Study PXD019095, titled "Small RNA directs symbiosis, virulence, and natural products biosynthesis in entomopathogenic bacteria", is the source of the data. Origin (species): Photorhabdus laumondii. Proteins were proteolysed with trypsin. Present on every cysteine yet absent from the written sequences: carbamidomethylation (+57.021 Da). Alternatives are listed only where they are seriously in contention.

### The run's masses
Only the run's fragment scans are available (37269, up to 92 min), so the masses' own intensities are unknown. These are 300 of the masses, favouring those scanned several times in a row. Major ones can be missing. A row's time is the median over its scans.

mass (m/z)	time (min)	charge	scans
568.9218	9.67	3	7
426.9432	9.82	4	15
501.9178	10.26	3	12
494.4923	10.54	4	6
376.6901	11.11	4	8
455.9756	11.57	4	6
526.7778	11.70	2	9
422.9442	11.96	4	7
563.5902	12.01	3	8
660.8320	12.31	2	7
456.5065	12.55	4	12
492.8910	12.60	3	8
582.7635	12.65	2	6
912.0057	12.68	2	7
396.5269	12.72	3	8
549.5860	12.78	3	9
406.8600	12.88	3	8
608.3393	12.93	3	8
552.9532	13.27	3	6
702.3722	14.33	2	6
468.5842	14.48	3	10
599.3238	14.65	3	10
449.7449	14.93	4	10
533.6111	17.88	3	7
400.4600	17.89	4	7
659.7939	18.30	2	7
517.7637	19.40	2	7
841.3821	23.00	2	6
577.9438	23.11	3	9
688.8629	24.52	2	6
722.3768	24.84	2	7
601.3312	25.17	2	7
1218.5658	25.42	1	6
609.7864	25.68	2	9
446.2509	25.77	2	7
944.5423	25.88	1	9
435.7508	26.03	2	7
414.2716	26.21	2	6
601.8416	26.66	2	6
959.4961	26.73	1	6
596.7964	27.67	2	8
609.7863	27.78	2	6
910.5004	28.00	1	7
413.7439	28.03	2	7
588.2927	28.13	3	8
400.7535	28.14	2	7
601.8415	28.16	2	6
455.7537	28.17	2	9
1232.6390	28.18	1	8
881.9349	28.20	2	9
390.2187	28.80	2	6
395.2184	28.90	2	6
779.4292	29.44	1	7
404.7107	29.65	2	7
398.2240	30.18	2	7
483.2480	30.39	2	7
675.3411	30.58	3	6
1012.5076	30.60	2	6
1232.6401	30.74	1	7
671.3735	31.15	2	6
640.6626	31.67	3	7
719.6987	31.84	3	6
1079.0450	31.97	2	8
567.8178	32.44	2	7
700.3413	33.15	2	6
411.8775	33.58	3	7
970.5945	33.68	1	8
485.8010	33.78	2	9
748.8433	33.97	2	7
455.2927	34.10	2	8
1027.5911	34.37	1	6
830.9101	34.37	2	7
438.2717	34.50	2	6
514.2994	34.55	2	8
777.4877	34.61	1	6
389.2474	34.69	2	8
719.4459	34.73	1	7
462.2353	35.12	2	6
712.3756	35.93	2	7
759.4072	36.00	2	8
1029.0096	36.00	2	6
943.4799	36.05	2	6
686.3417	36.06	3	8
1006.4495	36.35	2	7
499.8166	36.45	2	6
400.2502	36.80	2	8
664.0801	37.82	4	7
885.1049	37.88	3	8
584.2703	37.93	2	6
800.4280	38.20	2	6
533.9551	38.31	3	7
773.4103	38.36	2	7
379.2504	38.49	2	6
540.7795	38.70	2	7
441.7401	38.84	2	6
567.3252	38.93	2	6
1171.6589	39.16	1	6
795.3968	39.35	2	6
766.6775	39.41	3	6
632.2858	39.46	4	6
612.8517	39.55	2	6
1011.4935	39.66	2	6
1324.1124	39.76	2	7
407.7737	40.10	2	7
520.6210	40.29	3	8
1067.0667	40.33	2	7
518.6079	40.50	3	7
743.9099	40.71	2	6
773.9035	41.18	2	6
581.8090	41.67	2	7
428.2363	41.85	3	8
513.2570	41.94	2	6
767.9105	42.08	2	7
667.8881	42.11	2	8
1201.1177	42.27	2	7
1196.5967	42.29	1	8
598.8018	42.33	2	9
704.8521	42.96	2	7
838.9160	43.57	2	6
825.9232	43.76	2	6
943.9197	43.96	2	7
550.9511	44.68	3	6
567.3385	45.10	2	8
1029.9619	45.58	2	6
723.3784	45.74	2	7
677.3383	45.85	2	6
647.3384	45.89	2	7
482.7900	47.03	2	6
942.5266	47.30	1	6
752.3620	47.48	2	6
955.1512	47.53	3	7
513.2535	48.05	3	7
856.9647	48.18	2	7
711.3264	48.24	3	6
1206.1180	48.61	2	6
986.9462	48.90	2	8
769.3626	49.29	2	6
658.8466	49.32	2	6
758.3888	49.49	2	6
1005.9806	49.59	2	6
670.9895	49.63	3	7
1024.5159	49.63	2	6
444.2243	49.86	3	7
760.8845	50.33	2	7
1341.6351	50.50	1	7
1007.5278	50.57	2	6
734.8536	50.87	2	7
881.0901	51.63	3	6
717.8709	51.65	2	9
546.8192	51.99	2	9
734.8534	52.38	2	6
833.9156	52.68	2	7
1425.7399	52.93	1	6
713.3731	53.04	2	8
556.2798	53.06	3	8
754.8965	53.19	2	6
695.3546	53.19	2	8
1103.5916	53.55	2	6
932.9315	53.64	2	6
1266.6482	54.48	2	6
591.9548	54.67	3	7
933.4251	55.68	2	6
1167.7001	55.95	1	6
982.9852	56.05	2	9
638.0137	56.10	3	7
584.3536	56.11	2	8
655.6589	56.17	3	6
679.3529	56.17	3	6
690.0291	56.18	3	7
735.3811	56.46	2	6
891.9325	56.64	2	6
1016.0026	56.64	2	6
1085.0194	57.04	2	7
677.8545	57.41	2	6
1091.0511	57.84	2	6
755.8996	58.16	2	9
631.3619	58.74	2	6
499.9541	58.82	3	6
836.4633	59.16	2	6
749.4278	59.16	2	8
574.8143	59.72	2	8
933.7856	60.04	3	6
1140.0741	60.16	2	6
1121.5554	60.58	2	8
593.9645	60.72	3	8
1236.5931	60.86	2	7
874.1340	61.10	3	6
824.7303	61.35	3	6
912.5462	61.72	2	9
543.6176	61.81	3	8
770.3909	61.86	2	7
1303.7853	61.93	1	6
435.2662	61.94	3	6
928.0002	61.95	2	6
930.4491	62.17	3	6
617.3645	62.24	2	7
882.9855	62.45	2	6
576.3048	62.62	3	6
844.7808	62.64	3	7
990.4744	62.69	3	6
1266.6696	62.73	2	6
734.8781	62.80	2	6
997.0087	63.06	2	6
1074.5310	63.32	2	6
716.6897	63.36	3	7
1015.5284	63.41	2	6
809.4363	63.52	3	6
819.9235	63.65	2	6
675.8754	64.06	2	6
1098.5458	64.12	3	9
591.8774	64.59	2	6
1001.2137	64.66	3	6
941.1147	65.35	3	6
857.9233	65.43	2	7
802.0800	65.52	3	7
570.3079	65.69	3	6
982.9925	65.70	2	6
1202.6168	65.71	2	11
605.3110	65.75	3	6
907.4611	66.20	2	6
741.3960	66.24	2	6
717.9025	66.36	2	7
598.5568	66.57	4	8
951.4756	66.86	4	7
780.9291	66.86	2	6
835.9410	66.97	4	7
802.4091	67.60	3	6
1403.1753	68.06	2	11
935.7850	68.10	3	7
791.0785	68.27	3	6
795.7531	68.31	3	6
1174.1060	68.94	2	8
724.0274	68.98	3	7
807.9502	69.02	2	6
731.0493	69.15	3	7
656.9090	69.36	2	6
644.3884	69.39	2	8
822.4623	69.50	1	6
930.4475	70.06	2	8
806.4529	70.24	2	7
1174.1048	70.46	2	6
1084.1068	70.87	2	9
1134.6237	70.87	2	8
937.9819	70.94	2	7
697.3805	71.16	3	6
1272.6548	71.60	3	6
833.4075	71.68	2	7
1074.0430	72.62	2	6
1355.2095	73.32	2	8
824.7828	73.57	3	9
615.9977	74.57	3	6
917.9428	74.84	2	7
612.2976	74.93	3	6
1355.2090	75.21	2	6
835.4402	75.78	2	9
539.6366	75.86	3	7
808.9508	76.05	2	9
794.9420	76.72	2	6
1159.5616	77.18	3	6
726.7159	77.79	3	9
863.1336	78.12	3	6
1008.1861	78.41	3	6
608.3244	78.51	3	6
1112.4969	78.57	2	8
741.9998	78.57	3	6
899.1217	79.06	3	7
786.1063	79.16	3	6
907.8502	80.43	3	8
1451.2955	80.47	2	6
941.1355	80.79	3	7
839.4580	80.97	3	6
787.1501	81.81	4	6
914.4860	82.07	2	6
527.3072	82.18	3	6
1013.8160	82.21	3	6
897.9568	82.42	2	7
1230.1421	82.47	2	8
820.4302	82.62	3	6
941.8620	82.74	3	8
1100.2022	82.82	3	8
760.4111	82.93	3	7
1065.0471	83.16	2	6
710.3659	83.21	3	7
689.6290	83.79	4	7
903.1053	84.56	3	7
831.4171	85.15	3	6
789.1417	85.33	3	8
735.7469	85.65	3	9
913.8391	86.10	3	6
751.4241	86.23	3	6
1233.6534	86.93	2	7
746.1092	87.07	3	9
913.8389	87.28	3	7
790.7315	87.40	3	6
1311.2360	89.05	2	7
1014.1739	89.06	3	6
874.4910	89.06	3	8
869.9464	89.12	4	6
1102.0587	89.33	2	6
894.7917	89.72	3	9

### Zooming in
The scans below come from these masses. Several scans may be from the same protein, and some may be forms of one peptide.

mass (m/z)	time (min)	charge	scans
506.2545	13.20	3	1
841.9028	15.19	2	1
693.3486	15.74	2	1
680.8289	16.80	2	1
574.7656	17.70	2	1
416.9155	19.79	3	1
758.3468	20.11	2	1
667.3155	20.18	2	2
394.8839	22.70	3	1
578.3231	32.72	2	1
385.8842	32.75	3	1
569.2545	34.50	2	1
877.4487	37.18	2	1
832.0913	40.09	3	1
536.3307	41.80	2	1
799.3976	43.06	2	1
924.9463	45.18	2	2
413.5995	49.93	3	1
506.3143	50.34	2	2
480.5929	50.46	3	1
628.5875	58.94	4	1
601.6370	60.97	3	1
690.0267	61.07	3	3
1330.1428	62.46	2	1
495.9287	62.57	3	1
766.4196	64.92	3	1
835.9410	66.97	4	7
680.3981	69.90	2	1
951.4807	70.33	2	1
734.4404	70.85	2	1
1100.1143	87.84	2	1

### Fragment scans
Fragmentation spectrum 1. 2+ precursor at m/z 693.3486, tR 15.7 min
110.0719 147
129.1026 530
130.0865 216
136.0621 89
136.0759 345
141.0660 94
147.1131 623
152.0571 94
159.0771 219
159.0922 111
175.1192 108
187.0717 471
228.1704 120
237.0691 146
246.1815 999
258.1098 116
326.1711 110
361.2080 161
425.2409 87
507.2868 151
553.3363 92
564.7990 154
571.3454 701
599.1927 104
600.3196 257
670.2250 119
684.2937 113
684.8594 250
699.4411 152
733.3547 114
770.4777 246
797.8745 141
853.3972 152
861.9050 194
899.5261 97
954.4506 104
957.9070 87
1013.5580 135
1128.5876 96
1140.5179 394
Peak identities: y1 = 147.1131, y2 = 246.1815, y3 = 361.2080, y5 = 571.3454, y6 = 699.4411, y7 = 770.4777, y8 = 899.5261, y9 = 1013.5580, y9(2+) = 507.2868, y10 = 1128.5876, y10(2+) = 564.7990, y11(2+) = 600.3196, b2 = 187.0717, b3 = 258.1098, b11 = 1140.5179, y1-H2O = 129.1026, y1-NH3 = 130.0865, y2-H2O = 228.1704, y5-H2O = 553.3363, b6-NH3 = 599.1927, a2 = 159.0771, internal-PID = 326.1711, internal-PIDV = 425.2409
Proposed sequence: GEADNEAKPIDVK - 0.99

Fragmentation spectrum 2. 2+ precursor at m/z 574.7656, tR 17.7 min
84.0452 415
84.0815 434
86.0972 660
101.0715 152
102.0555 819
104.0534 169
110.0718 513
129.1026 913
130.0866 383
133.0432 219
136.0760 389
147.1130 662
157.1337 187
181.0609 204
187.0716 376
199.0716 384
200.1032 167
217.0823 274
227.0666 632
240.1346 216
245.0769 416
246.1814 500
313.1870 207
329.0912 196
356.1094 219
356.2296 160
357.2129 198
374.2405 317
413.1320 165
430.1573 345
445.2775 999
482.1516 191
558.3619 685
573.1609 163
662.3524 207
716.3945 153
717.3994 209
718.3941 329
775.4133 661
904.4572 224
Peak identities: y1 = 147.1130, y2 = 246.1814, y3 = 374.2405, y4 = 445.2775, y5 = 558.3619, y6 = 718.3941, y7 = 775.4133, y8 = 904.4572, b2 = 245.0769, y1-H2O = 129.1026, y1-NH3 = 130.0866, y3-H2O = 356.2296, y3-NH3 = 357.2129, b2-H2O = 227.0666, b3-H2O = 356.1094, b4-H2O = 413.1320, b5-H2O = 573.1609, a1 = 102.0555, a2 = 217.0823, internal-EG = 187.0716, internal-AQ = 200.1032, internal-IAQ = 313.1870, immonium E-H2O = 84.0452, immonium K-NH3 = 84.0815, immonium L/I = 86.0972, immonium Q = 101.0715, immonium C(cam) = 133.0432
Proposed sequence: EDEGCIAQVK - 0.99

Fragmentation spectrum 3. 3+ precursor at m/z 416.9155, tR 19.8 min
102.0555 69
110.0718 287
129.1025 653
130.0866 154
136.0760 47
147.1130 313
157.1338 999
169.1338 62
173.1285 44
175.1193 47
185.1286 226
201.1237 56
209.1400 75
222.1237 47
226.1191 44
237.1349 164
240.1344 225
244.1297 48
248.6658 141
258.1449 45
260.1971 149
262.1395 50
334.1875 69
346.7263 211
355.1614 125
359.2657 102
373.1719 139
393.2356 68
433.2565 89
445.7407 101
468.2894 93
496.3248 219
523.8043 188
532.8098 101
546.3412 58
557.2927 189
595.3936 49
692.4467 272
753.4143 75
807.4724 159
Peak identities: y1 = 147.1130, y2 = 260.1971, y3 = 359.2657, y4 = 496.3248, y4(2+) = 248.6658, y5 = 595.3936, y6 = 692.4467, y6(2+) = 346.7263, y7 = 807.4724, y8(2+) = 468.2894, y9(2+) = 532.8098, y10(3+) = 393.2356, b2 = 185.1286, b5 = 557.2927, b7 = 753.4143, b8(2+) = 445.7407, y1-H2O = 129.1025, y1-NH3 = 130.0866, y9-H2O(2+) = 523.8043, a2 = 157.1338, internal-VH-CO = 209.1400, internal-VH = 237.1349, internal-EK-H2O = 240.1344, internal-KD = 244.1297, internal-EK = 258.1449, internal-PVH = 334.1875, internal-EKD-H2O = 355.1614, internal-EKD = 373.1719, internal-PVHV = 433.2565, internal-PVHVL = 546.3412, immonium E = 102.0555, immonium H = 110.0718
Proposed sequence: AIEKDPVHVLK - 0.99

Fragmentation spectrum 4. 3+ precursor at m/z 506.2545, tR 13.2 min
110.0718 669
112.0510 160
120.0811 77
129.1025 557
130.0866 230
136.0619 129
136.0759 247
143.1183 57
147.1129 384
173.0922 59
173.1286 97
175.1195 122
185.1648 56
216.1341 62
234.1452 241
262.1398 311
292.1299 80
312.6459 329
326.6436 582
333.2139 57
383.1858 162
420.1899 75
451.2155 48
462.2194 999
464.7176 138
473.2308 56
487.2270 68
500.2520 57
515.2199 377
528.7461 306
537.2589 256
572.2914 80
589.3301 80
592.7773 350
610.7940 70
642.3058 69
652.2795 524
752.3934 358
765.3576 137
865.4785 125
Peak identities: y1 = 147.1129, y2 = 234.1452, y3 = 333.2139, y5 = 589.3301, y6 = 752.3934, y7 = 865.4785, b4 = 515.2199, b5 = 652.2795, b5(2+) = 326.6436, b6 = 765.3576, b6(2+) = 383.1858, b7(2+) = 464.7176, b8(2+) = 528.7461, b9(2+) = 592.7773, b10(2+) = 642.3058, y1-H2O = 129.1025, y1-NH3 = 130.0866, y2-H2O = 216.1341, a4 = 487.2270, p-H2O(3+) = 500.2520, internal-YQ = 292.1299, internal-YQQ = 420.1899, immonium H = 110.0718, immonium Y = 136.0759
Proposed sequence: RDNEHIYQQVSK - 0.99

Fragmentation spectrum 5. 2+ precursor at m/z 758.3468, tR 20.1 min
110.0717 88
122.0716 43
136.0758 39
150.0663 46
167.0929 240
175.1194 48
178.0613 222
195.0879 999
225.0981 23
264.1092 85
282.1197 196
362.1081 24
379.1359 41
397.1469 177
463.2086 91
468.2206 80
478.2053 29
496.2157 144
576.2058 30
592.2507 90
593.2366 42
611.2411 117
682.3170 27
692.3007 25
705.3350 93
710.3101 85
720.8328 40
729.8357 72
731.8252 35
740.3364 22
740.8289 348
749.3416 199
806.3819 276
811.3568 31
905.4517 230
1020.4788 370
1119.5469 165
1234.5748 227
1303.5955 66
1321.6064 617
Peak identities: y1 = 175.1194, y3 = 463.2086, y4 = 592.2507, y5 = 705.3350, y6 = 806.3819, y7 = 905.4517, y8 = 1020.4788, y9 = 1119.5469, y10 = 1234.5748, y11 = 1321.6064, y12(2+) = 729.8357, b2 = 195.0879, b3 = 282.1197, b4 = 397.1469, b5 = 496.2157, b6 = 611.2411, b7 = 710.3101, b8 = 811.3568, y11-H2O = 1303.5955, y12-H2O(2+) = 720.8328, b3-H2O = 264.1092, b4-H2O = 379.1359, b5-H2O = 478.2053, b6-H2O = 593.2366, b7-H2O = 692.3007, a2 = 167.0929, a5 = 468.2206, a7 = 682.3170, p-H2O(2+) = 749.3416, internal-HS = 225.0981, immonium H = 110.0717
Proposed sequence: GHSDVDVTLECQR - 0.99

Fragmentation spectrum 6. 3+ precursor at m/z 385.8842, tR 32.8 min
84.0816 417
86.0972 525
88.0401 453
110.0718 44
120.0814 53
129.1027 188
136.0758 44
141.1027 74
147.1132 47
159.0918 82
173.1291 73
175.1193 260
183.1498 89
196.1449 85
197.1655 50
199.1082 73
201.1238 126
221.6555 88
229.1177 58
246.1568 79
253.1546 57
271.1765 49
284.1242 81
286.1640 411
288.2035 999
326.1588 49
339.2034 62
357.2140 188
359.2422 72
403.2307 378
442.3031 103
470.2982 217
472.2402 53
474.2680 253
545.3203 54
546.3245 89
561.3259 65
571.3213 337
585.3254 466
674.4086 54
Peak identities: y1 = 175.1193, y2 = 288.2035, y3 = 403.2307, y4 = 474.2680, y5 = 571.3213, y5(2+) = 286.1640, b3 = 357.2140, b4 = 470.2982, b5 = 585.3254, y2-NH3 = 271.1765, b3-H2O = 339.2034, a4 = 442.3031, internal-LD-CO = 201.1238, internal-LD = 229.1177, internal-DPA = 284.1242, immonium K-NH3 = 84.0816, immonium L/I = 86.0972, immonium D = 88.0401
Proposed sequence: KLDIDPADIR - 0.99

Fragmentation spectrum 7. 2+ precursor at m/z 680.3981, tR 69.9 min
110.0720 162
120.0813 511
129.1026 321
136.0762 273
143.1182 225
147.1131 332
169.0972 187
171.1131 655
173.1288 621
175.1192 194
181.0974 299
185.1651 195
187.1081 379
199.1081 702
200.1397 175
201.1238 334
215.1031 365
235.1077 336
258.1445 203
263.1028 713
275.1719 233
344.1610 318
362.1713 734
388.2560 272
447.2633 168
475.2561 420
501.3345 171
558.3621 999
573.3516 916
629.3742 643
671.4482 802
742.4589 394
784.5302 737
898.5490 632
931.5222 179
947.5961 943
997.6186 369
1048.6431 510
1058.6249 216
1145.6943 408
Peak identities: y1 = 147.1131, y2 = 275.1719, y3 = 388.2560, y5 = 558.3621, y6 = 671.4482, y7 = 784.5302, y8 = 947.5961, y9 = 1048.6431, y10 = 1145.6943, y10(2+) = 573.3516, b2 = 215.1031, y1-H2O = 129.1026, y2-NH3 = 258.1445, a2 = 187.1081, internal-IG-CO = 143.1182, internal-IG = 171.1131, internal-PT-H2O = 181.0974, internal-PT = 199.1081, internal-PTY-H2O = 344.1610, internal-PTY = 362.1713, internal-YLIG = 447.2633, internal-PTYL = 475.2561, immonium Y = 136.0762
Proposed sequence: VDPTYLIGLLQK - 0.99

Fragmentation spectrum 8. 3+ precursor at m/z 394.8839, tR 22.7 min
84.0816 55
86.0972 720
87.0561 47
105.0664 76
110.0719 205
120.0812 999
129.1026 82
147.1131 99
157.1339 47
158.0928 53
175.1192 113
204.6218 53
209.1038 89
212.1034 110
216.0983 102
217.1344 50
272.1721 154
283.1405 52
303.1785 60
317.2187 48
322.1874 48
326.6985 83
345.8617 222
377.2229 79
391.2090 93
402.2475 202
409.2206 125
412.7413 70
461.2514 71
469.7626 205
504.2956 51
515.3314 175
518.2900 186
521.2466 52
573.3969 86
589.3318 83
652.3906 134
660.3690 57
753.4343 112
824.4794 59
Peak identities: y1 = 175.1192, y2 = 303.1785, y3 = 402.2475, y4 = 515.3314, y5 = 652.3906, y5(2+) = 326.6985, y6 = 753.4343, y6(2+) = 377.2229, y7 = 824.4794, y7(2+) = 412.7413, y8(2+) = 469.7626, y9(2+) = 518.2900, y9(3+) = 345.8617, y1-NH3 = 158.0928, y8-NH3(2+) = 461.2514, a2 = 217.1344, internal-PN = 212.1034, internal-PNA = 283.1405, internal-PNATH = 521.2466, immonium L/I = 86.0972, immonium N = 87.0561, immonium H = 110.0719, immonium F = 120.0812
Proposed sequence: FPNATHIVQR - 0.99
Likely co-fragmented peptide: HALSIANSAGIK (3+), giving y1 = 147.1131, b2 = 209.1038, y3 = 317.2187, b3 = 322.1874, b4 = 409.2206, y6 = 589.3318, y7 = 660.3690

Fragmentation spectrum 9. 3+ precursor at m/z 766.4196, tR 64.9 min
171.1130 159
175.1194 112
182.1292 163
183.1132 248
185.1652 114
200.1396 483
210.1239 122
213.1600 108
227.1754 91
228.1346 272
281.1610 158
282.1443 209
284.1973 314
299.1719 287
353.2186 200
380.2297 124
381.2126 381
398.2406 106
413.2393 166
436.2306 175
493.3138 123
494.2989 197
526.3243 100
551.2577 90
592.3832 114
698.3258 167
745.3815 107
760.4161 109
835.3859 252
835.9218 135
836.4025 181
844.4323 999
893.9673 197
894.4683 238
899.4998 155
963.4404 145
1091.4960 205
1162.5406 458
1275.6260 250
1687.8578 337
Peak identities: y1 = 175.1194, y3 = 436.2306, y4 = 551.2577, y5 = 698.3258, y6 = 835.3859, y7 = 963.4404, y8 = 1091.4960, y9 = 1162.5406, y10 = 1275.6260, y12(2+) = 745.3815, y14 = 1687.8578, y14(2+) = 844.4323, y15(2+) = 893.9673, b2 = 228.1346, b3 = 299.1719, b4 = 398.2406, y14-NH3(2+) = 835.9218, b2-H2O = 210.1239, b3-H2O = 281.1610, b3-NH3 = 282.1443, b4-H2O = 380.2297, b4-NH3 = 381.2126, b5-H2O = 493.3138, b5-NH3 = 494.2989, b6-H2O = 592.3832, a2 = 200.1396, p-H2O(3+) = 760.4161, internal-VA = 171.1130, internal-VL-CO = 185.1652, internal-VL = 213.1600, internal-LL = 227.1754, internal-AVL = 284.1973, internal-PTTL = 413.2393, internal-PTTLL = 526.3243, y6 isotope = 836.4025, y15(2+) isotope = 894.4683
Proposed sequence: QVAVLVPTTLLAQQHFDNFR - 0.99

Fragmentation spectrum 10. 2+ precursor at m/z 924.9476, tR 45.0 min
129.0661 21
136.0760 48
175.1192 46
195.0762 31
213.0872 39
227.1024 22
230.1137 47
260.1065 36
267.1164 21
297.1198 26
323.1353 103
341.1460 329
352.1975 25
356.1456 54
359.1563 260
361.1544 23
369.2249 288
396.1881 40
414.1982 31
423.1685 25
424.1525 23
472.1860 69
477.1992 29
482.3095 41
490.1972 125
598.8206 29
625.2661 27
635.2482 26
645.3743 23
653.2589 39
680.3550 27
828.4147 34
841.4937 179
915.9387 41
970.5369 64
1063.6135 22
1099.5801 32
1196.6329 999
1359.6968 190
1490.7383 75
Peak identities: y1 = 175.1192, y3 = 369.2249, y4 = 482.3095, y5 = 645.3743, y7 = 841.4937, y8 = 970.5369, y9 = 1099.5801, y10 = 1196.6329, y10(2+) = 598.8206, y11 = 1359.6968, y11(2+) = 680.3550, y12 = 1490.7383, b3 = 359.1563, b4 = 490.1972, b5 = 653.2589, y3-NH3 = 352.1975, b2-H2O = 213.0872, b3-H2O = 341.1460, b4-H2O = 472.1860, b5-H2O = 635.2482, a5 = 625.2661, p-H2O(2+) = 915.9387, internal-PE = 227.1024, internal-TQ = 230.1137, internal-QM = 260.1065, internal-PEE = 356.1456, internal-TQM = 361.1544, internal-QMY = 423.1685, immonium Y = 136.0760
Proposed sequence: ETQMYPEEPVYLPPR - 0.99

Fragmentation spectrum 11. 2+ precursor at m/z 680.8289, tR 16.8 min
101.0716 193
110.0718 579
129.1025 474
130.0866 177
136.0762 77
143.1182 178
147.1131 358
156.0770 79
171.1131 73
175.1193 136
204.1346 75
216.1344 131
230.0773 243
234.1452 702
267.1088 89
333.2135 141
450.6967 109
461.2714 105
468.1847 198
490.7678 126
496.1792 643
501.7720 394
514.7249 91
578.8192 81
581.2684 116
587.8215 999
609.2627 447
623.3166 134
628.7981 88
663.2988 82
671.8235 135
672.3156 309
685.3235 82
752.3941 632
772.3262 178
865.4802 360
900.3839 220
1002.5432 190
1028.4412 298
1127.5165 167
Relative to scan 4, the neutral mass is about 156.10 Da lighter. The peaks in common include scan 4's y1, y2, y3, y6 and y7. Moved by the same mass, divided by the ion's charge: scan 4's b5 to 496.1792 (b4 here), b6 to 609.2627 (b5 here), b8(2+) to 450.6967 (b7(2+) here), b9(2+) to 514.7249 (b8(2+) here).
Peak identities: y1 = 147.1131, y2 = 234.1452, y3 = 333.2135, y4 = 461.2714, y6 = 752.3941, y7 = 865.4802, y8 = 1002.5432, y8(2+) = 501.7720, y10(2+) = 623.3166, b2 = 230.0773, b4 = 496.1792, b5 = 609.2627, b6 = 772.3262, b7 = 900.3839, b7(2+) = 450.6967, b8 = 1028.4412, b8(2+) = 514.7249, b9 = 1127.5165, y1-H2O = 129.1025, y1-NH3 = 130.0866, y2-H2O = 216.1344, a4 = 468.1847, a5 = 581.2684, p-H2O(2+) = 671.8235, p-NH3(2+) = 672.3156, internal-EH = 267.1088, immonium Q = 101.0716, immonium H = 110.0718, immonium Y = 136.0762
Proposed sequence: DNEHIYQQVSK - 0.99

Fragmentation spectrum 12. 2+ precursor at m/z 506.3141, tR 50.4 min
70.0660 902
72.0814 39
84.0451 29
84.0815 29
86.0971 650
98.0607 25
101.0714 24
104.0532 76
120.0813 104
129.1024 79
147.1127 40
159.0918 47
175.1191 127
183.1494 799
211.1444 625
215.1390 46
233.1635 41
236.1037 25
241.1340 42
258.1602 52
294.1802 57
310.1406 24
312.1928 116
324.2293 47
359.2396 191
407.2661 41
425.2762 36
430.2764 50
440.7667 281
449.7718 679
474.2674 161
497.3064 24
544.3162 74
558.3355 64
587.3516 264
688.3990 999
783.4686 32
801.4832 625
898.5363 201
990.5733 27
Peak identities: y1 = 175.1191, y3 = 359.2396, y4 = 474.2674, y5 = 587.3516, y5(2+) = 294.1802, y6 = 688.3990, y7 = 801.4832, y8 = 898.5363, y8(2+) = 449.7718, b2 = 211.1444, b3 = 324.2293, b4 = 425.2762, y7-H2O = 783.4686, y8-H2O(2+) = 440.7667, b4-H2O = 407.2661, a2 = 183.1494, p-H2O(2+) = 497.3064, internal-LT = 215.1390, internal-PLT = 312.1928, immonium P = 70.0660, immonium L/I = 86.0971
Proposed sequence: LPLTIDALR - 0.99

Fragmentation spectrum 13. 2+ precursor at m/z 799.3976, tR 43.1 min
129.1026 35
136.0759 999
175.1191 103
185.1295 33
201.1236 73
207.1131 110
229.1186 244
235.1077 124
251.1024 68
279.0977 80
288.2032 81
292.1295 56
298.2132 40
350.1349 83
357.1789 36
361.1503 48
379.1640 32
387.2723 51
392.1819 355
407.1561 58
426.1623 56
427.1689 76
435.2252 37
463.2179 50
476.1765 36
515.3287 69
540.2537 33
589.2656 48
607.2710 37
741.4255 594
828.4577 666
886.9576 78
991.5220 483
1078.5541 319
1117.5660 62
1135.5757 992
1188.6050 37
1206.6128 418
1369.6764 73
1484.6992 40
Peak identities: y1 = 175.1191, y2 = 288.2032, y3 = 387.2723, y4 = 515.3287, y6 = 741.4255, y7 = 828.4577, y8 = 991.5220, y9 = 1078.5541, y10 = 1135.5757, y11 = 1206.6128, y12 = 1369.6764, y13 = 1484.6992, b2 = 229.1186, b3 = 392.1819, b4 = 463.2179, b6 = 607.2710, y10-H2O = 1117.5660, y11-H2O = 1188.6050, b6-H2O = 589.2656, a2 = 201.1236, a4 = 435.2252, internal-YA-CO = 207.1131, internal-YA = 235.1077, internal-SY = 251.1024, internal-DY = 279.0977, internal-YAG = 292.1295, internal-DYA = 350.1349, internal-EQV = 357.1789, internal-YAGS = 379.1640, internal-DYAG = 407.1561, immonium Y = 136.0759
Proposed sequence: LDYAGSYSPEQVLR - 0.99

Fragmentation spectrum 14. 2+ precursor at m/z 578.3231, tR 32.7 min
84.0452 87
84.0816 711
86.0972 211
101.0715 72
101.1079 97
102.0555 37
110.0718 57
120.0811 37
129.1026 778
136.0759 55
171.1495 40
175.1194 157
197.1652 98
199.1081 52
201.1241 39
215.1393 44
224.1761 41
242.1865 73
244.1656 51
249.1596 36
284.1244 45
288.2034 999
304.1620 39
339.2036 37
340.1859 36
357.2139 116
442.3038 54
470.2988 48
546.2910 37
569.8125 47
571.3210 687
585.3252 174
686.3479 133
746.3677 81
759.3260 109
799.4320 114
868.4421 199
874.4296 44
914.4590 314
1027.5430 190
The same neutral mass as scan 6, at another charge and at about the same time. Shared peaks include scan 6's b3, b4, b5, y1, y2 and y5.
Peak identities: y1 = 175.1194, y2 = 288.2034, y5 = 571.3210, y6 = 686.3479, y7 = 799.4320, y8 = 914.4590, y9 = 1027.5430, b2 = 242.1865, b3 = 357.2139, b4 = 470.2988, b5 = 585.3252, b8 = 868.4421, b2-H2O = 224.1761, b3-H2O = 339.2036, b3-NH3 = 340.1859, a1 = 101.1079, a4 = 442.3038, p-NH3(2+) = 569.8125, internal-DPA = 284.1244, immonium K-NH3 = 84.0816, immonium L/I = 86.0972
Proposed sequence: KLDIDPADIR - 0.99

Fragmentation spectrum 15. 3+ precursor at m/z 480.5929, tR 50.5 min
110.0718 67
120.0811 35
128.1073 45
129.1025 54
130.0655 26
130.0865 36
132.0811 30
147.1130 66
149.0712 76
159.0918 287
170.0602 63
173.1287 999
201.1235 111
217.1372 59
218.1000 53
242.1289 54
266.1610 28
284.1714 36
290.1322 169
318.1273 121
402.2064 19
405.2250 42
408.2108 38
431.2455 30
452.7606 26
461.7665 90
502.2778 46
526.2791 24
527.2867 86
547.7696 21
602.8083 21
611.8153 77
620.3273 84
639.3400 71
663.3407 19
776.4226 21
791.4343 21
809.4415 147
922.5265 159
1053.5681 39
Peak identities: y1 = 147.1130, y2 = 284.1714, y3 = 431.2455, y4 = 502.2778, y5 = 639.3400, y7 = 809.4415, y7(2+) = 405.2250, y8 = 922.5265, y8(2+) = 461.7665, y9 = 1053.5681, y9(2+) = 527.2867, y10(2+) = 620.3273, b2 = 201.1235, y1-H2O = 129.1025, y1-NH3 = 130.0865, y2-H2O = 266.1610, y10-NH3(2+) = 611.8153, a2 = 173.1287, internal-WM-CO = 290.1322, internal-WM = 318.1273, immonium H = 110.0718, immonium F = 120.0811, immonium W = 159.0918
Proposed sequence: SIWMIGLHAFHK - 0.99

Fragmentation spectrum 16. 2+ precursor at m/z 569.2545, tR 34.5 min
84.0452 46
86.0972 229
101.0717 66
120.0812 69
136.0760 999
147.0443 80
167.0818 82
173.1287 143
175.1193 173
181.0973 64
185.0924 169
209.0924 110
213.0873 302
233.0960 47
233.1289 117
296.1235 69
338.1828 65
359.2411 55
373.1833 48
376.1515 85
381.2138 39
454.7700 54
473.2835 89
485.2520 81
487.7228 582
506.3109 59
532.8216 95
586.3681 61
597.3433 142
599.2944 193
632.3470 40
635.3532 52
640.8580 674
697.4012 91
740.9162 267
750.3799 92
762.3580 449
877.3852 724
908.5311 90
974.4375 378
Peak identities: y1 = 175.1193, y2 = 338.1828, y3 = 485.2520, y4 = 599.2944, y5 = 762.3580, y6 = 877.3852, y7 = 974.4375, y7(2+) = 487.7228, b3 = 376.1515, a2 = 233.1289, internal-PD-CO = 185.0924, internal-PD = 213.0873, immonium F = 120.0812, immonium Y = 136.0760
Proposed sequence: YPDYNFYR - 0.99

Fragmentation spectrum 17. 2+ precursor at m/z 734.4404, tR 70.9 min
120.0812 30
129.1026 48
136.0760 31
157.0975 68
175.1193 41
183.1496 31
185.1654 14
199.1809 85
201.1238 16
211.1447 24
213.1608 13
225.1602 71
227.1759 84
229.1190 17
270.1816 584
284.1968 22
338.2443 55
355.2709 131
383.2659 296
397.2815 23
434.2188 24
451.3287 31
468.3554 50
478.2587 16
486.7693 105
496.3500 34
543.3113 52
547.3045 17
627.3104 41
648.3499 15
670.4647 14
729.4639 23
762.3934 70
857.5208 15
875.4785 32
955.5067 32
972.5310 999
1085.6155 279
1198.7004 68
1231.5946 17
Peak identities: y1 = 175.1193, y3 = 434.2188, y4 = 547.3045, y5 = 648.3499, y6 = 762.3934, y7 = 875.4785, y8 = 972.5310, y8(2+) = 486.7693, y9 = 1085.6155, y9(2+) = 543.3113, y10 = 1198.7004, b2 = 157.0975, b3 = 270.1816, b4 = 383.2659, b5 = 496.3500, y8-NH3 = 955.5067, y8-NH3(2+) = 478.2587, a2 = 129.1026, a4 = 355.2709, a5 = 468.3554, internal-LP-CO = 183.1496, internal-VL-CO = 185.1654, internal-LI-CO = 199.1809, internal-LP = 211.1447, internal-VL = 213.1608, internal-LI = 227.1759
Proposed sequence: GVLILPINTLMQR - 0.99

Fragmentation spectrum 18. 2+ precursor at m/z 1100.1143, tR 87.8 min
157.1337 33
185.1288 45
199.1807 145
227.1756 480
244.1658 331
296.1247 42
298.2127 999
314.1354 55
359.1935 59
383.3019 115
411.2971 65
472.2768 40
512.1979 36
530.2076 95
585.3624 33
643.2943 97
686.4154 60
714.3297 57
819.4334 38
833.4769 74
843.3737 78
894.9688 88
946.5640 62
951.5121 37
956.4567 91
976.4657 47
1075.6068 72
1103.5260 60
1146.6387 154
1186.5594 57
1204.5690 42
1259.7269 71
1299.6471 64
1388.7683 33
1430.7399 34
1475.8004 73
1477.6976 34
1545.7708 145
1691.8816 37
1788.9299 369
Peak identities: nothing assigned
Proposed sequence: no confident match

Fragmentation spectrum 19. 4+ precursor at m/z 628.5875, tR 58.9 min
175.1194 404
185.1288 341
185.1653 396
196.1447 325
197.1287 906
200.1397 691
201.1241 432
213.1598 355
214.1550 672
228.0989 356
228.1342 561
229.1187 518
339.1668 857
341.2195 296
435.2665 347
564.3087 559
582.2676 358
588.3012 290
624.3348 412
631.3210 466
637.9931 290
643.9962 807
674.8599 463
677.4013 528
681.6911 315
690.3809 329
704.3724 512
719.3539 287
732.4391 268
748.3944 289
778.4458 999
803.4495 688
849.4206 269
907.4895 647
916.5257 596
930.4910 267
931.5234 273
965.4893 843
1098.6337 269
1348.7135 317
Peak identities: y1 = 175.1194, y5 = 677.4013, y6 = 778.4458, y7 = 907.4895, y11 = 1348.7135, y11(2+) = 674.8599, y12(2+) = 748.3944, y16(2+) = 965.4893, y16(3+) = 643.9962, y17(3+) = 681.6911, b3-NH3 = 339.1668, b7-H2O = 732.4391, a2 = 214.1550, p-NH3(4+) = 624.3348, internal-IN-CO = 200.1397, internal-IN = 228.1342, internal-INL = 341.2195, internal-PAHEF = 582.2676
Proposed sequence: QINLLPAHEFPTDKETIELFR - 0.99

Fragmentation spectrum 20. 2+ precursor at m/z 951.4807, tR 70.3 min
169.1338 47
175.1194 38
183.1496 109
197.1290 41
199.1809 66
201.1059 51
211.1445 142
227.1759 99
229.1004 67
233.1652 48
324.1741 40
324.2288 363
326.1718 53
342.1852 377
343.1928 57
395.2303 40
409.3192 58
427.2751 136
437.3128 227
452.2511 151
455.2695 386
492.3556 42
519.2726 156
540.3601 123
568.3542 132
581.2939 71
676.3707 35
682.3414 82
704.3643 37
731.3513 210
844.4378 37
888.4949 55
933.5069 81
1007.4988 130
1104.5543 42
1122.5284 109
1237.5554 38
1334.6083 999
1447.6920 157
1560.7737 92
Peak identities: y1 = 175.1194, y4 = 519.2726, y6 = 731.3513, y7 = 844.4378, y8 = 1007.4988, y9 = 1122.5284, y10 = 1237.5554, y11 = 1334.6083, y12 = 1447.6920, y13 = 1560.7737, b2 = 229.1004, b3 = 342.1852, b4 = 455.2695, b5 = 568.3542, b3-H2O = 324.1741, a2 = 201.1059, a4 = 427.2751, a5 = 540.3601, internal-PI-CO = 183.1496, internal-IL-CO = 199.1809, internal-PI = 211.1445, internal-IL = 227.1759, internal-PIL = 324.2288, internal-LPD = 326.1718, internal-PILL = 437.3128, b3 isotope = 343.1928
Proposed sequence: MPILLPDDYIPDVNMR - 0.99

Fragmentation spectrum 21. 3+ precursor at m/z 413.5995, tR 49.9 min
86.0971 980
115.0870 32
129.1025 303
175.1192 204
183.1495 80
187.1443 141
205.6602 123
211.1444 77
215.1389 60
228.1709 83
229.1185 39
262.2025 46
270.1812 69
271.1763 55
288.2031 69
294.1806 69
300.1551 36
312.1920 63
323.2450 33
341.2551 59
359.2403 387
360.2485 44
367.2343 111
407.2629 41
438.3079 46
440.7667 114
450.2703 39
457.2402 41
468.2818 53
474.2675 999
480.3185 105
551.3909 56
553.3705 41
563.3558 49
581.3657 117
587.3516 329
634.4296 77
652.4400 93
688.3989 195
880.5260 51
Relative to scan 12, this peptide measures about 227.16 Da heavier. The peaks in common include that scan's y1, y3, y4, y5, y5(2+) and y6. Moved by the same mass: that scan's b2 to 438.3079 (b4 here), b3 to 551.3909 (b5 here), b4 to 652.4400 (b6 here).
Peak identities: y1 = 175.1192, y2 = 288.2031, y3 = 359.2403, y4 = 474.2675, y5 = 587.3516, y5(2+) = 294.1806, y6 = 688.3989, b2 = 228.1709, b3 = 341.2551, b4 = 438.3079, b5 = 551.3909, b6 = 652.4400, y2-NH3 = 271.1763, y4-NH3 = 457.2402, b2-NH3 = 211.1444, b3-H2O = 323.2450, b6-H2O = 634.4296, internal-LT-CO = 187.1443, internal-LT = 215.1389, internal-ID = 229.1185, internal-IDA = 300.1551, internal-PLT = 312.1920, immonium L/I = 86.0971, y3 isotope = 360.2485
Proposed sequence: VKLPLTIDALR - 0.99

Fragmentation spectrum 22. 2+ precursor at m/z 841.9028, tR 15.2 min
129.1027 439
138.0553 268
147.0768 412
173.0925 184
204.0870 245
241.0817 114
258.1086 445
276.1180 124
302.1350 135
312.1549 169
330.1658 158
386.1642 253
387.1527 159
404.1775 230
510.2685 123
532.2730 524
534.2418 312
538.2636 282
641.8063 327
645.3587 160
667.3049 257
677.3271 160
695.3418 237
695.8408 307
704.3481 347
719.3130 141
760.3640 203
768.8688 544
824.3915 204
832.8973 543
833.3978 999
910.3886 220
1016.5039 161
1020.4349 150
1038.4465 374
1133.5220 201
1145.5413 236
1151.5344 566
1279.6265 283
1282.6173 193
Peak identities: nothing assigned
Proposed sequence: no reliable match

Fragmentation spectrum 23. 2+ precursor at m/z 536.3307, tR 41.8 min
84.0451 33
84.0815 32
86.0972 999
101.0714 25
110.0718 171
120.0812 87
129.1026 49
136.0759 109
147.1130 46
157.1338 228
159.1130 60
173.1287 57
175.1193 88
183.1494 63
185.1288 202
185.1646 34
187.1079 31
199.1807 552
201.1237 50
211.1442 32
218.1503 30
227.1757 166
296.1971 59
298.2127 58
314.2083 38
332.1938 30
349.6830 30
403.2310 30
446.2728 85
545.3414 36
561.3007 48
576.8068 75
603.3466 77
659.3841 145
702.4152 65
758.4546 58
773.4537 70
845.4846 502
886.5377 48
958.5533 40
Peak identities: y1 = 175.1193, y4 = 446.2728, y5 = 545.3414, y6 = 659.3841, y7 = 758.4546, y8 = 845.4846, b2 = 227.1757, b3 = 314.2083, b3-H2O = 296.1971, a2 = 199.1807, internal-SV-CO = 159.1130, internal-IS-CO = 173.1287, internal-SV = 187.1079, internal-IS = 201.1237, immonium L/I = 86.0972
Proposed sequence: LISVNVGTLR - 0.99

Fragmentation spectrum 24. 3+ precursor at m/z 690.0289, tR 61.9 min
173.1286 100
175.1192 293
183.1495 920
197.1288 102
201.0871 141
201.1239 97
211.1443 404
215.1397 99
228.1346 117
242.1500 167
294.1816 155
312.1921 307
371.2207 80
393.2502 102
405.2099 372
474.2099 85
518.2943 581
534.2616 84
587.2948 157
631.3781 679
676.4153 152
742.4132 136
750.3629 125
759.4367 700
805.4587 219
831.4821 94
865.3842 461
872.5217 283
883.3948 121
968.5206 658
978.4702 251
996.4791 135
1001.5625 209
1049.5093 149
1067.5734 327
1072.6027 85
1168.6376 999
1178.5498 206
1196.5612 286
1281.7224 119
Peak identities: y1 = 175.1192, y3 = 405.2099, y4 = 518.2943, y5 = 631.3781, y6 = 759.4367, y7 = 872.5217, y8 = 1001.5625, y9 = 1072.6027, b7 = 883.3948, b8 = 996.4791, b9(2+) = 534.2616, b10 = 1196.5612, y6-NH3 = 742.4132, y6-H2O(2+) = 371.2207, b4-H2O = 474.2099, b5-H2O = 587.2948, b6-H2O = 750.3629, b7-H2O = 865.3842, b8-H2O = 978.4702, b9-H2O = 1049.5093, b10-H2O = 1178.5498, internal-LT-H2O = 197.1288, internal-AE = 201.0871, internal-LT = 215.1397, internal-LQ = 242.1500
Proposed sequence: EPQHLYDLAELQLLTER - 0.99

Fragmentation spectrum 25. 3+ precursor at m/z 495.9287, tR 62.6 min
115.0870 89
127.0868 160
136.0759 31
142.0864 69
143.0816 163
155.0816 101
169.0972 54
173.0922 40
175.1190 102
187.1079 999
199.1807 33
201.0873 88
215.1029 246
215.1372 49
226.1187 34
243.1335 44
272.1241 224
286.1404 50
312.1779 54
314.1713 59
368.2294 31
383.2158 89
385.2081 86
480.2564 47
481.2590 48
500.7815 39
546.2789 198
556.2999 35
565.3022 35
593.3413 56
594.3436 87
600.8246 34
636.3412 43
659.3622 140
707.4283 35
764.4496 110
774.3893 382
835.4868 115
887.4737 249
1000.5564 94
Peak identities: y1 = 175.1190, y2 = 312.1779, y3 = 383.2158, y4 = 546.2789, y5 = 659.3622, y6 = 774.3893, y7 = 887.4737, y8 = 1000.5564, y8(2+) = 500.7815, y9(2+) = 565.3022, y10(2+) = 600.8246, y11(2+) = 636.3412, b2 = 215.1029, b3 = 286.1404, y9-H2O(2+) = 556.2999, a2 = 187.1079, internal-AA-CO = 115.0870, internal-AA = 143.0816, internal-AE-CO = 173.0922, internal-AE = 201.0873, internal-EL-CO = 215.1372, internal-EL = 243.1335, internal-AAE = 272.1241, internal-AEL = 314.1713, internal-AAEL = 385.2081, immonium Y = 136.0759
Proposed sequence: DVAAELLDIYAHR - 0.99

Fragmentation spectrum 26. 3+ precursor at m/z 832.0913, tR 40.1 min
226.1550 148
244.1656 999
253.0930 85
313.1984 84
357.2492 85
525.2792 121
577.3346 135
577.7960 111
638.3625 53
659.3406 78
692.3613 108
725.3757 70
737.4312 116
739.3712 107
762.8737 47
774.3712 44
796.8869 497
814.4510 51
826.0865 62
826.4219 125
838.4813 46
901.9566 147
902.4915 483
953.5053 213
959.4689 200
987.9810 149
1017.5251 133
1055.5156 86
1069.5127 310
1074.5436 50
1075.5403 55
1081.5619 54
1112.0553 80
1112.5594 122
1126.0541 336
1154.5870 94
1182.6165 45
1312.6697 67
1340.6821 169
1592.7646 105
Peak identities: nothing assigned
Proposed sequence: none found

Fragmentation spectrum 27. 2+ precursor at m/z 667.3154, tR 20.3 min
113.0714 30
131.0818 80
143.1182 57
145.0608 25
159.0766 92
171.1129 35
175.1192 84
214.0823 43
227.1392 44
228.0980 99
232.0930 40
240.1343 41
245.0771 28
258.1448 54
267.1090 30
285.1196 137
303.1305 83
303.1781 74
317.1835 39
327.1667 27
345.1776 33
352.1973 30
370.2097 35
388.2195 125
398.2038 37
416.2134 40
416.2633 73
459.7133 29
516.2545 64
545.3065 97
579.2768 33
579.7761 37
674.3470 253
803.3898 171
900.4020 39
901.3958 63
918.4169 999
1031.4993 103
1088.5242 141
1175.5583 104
Peak identities: nothing assigned
Proposed sequence: none found

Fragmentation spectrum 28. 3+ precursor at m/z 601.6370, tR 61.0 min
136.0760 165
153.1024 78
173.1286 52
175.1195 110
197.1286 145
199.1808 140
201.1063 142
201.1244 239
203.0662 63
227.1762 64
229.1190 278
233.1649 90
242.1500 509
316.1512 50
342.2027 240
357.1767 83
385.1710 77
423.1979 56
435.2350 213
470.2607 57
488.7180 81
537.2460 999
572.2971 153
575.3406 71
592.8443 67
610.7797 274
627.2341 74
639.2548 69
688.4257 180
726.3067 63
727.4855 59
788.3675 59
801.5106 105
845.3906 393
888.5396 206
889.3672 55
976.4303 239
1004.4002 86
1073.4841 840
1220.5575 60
Peak identities: y1 = 175.1195, y3 = 435.2350, y4 = 572.2971, y6 = 788.3675, y7 = 845.3906, y7(2+) = 423.1979, y8 = 976.4303, y8(2+) = 488.7180, y9 = 1073.4841, y9(2+) = 537.2460, y10 = 1220.5575, y10(2+) = 610.7797, b3 = 242.1500, b5 = 470.2607, internal-LL-CO = 199.1808, internal-LD-CO = 201.1244, internal-LL = 227.1762, internal-LD = 229.1190, internal-LLD = 342.2027, internal-PMGSEH = 639.2548, immonium Y = 136.0760
Proposed sequence: GALLDLFPMGSEHPYR - 0.99

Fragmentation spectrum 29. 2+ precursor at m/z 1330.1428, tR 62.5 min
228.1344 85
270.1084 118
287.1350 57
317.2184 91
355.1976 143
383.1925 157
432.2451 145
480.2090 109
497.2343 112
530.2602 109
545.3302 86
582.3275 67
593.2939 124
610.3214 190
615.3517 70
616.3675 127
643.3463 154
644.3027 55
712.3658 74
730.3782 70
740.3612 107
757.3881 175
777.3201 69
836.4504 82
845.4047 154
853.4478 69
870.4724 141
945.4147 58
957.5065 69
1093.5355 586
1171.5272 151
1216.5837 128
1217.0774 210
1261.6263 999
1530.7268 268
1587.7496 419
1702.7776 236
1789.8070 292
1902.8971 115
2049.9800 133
Peak identities: nothing assigned
Proposed sequence: no confident match

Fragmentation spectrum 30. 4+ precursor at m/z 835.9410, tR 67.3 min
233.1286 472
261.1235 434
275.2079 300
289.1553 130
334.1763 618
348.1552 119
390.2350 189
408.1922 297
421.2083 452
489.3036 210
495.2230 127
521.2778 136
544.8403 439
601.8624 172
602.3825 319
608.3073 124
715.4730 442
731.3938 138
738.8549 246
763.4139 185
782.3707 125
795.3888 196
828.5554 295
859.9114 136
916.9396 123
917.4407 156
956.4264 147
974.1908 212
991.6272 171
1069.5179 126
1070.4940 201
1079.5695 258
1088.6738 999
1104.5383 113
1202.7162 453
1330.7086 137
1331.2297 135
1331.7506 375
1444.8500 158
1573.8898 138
Peak identities: nothing assigned
Proposed sequence: unassigned

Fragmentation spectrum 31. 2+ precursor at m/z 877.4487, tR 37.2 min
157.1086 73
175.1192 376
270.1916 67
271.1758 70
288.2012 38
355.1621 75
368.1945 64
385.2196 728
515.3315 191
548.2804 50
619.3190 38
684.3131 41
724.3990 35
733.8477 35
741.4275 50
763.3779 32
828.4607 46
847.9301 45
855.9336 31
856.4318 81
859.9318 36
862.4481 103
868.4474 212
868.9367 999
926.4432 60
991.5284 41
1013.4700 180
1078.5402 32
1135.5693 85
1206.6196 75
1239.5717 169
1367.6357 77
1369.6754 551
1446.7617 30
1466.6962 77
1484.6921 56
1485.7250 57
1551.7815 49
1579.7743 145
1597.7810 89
Compared with scan 13, the neutral mass is about 156.10 Da heavier. Shared peaks include that scan's y6, y7, y8, y9, y10, y11, y12 and y13. Shifted by that mass: scan 13's b2 to 385.2196 (b3 here), b3 to 548.2804 (b4 here), b4 to 619.3190 (b5 here), b6 to 763.3779 (b7 here).
Peak identities: y1 = 175.1192, y2 = 288.2012, y4 = 515.3315, y6 = 741.4275, y7 = 828.4607, y8 = 991.5284, y9 = 1078.5402, y10 = 1135.5693, y11 = 1206.6196, y12 = 1369.6754, y13 = 1484.6921, y14 = 1597.7810, b2 = 270.1916, b3 = 385.2196, b4 = 548.2804, b5 = 619.3190, b7 = 763.3779, b8 = 926.4432, b9 = 1013.4700, b11 = 1239.5717, b12 = 1367.6357, b12(2+) = 684.3131, b13 = 1466.6962, b13(2+) = 733.8477, b14 = 1579.7743, y1-H2O = 157.1086, y2-NH3 = 271.1758, y6-NH3 = 724.3990, b3-NH3 = 368.1945, a14 = 1551.7815, p-H2O(2+) = 868.4474, p-NH3(2+) = 868.9367, internal-PEQ = 355.1621
Proposed sequence: RLDYAGSYSPEQVLR - 0.99

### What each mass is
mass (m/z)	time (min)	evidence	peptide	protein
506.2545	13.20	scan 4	RDNEHIYQQVSK	mfd
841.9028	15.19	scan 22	no label	-
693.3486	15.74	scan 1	GEADNEAKPIDVK	nuoI
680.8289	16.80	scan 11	DNEHIYQQVSK	mfd
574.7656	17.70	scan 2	EDEGCIAQVK	MBL fold metallo-hydrolase (A0A6L9JMN9)
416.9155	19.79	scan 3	AIEKDPVHVLK	Helix-turn-helix domain-containing protein (A0A6L9JRZ7)
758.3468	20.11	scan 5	GHSDVDVTLECQR	yceD
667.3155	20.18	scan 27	no label	-
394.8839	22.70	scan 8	FPNATHIVQR	MBL fold metallo-hydrolase (A0A6L9JMN9)
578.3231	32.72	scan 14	KLDIDPADIR	MBL fold metallo-hydrolase (A0A6L9JMN9)
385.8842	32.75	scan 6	KLDIDPADIR	MBL fold metallo-hydrolase (A0A6L9JMN9)
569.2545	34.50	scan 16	YPDYNFYR	nuoI
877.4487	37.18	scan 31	RLDYAGSYSPEQVLR	yceD
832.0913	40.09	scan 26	no label	-
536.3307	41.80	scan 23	LISVNVGTLR	Helix-turn-helix domain-containing protein (A0A6L9JRZ7)
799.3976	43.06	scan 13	LDYAGSYSPEQVLR	yceD
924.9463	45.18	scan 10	ETQMYPEEPVYLPPR	nuoI
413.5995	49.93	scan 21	VKLPLTIDALR	yceD
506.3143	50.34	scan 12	LPLTIDALR	yceD
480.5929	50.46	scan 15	SIWMIGLHAFHK	nuoI
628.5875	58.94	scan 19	QINLLPAHEFPTDKETIELFR	mfd
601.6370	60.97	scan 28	GALLDLFPMGSEHPYR	mfd
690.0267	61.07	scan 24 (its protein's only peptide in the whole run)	EPQHLYDLAELQLLTER	NAD(P)H-flavin reductase (A0A6L9JS88) (rests on one peptide)
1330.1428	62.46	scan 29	no label	-
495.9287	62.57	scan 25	DVAAELLDIYAHR	mfd
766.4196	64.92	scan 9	QVAVLVPTTLLAQQHFDNFR	mfd
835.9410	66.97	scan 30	no label	-
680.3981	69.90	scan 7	VDPTYLIGLLQK	mfd
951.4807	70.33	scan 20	MPILLPDDYIPDVNMR	mfd
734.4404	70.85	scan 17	GVLILPINTLMQR	mfd
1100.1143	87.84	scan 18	no label	-

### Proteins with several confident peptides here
- Scans 1, 10, 15 and 16: 4 peptides of NADH-quinone oxidoreductase subunit I (nuoI, Q7N2J4). These scans cover residues 16-27, 29-43, 145-152 and 164-176 of its 180 residues.
- Scans 2, 6, 8 and 14: 3 peptides of MBL fold metallo-hydrolase (GPY51_14655, A0A6L9JMN9). These scans cover residues 71-90 and 108-117 of its 256 residues.
- Scans 3 and 23: 2 peptides of Helix-turn-helix domain-containing protein (GPY51_17270, A0A6L9JRZ7). These scans cover residues 54-63 and 82-92 of its 96 residues.
- Scans 4, 7, 9, 11, 17, 19, 20, 25 and 28: 9 peptides of Transcription-repair-coupling factor (mfd, A0A6L9JII1). These scans cover residues 104-116, 166-181, 208-228, 239-250, 562-574, 650-669, 1007-1022 and 1094-1105 of its 1148 residues.
- Scans 5, 12, 13, 21 and 31: 5 peptides of Large ribosomal RNA subunit accumulation protein YceD (yceD, A0A6L9JEE3). These scans cover residues 4-14, 19-33 and 63-75 of its 174 residues.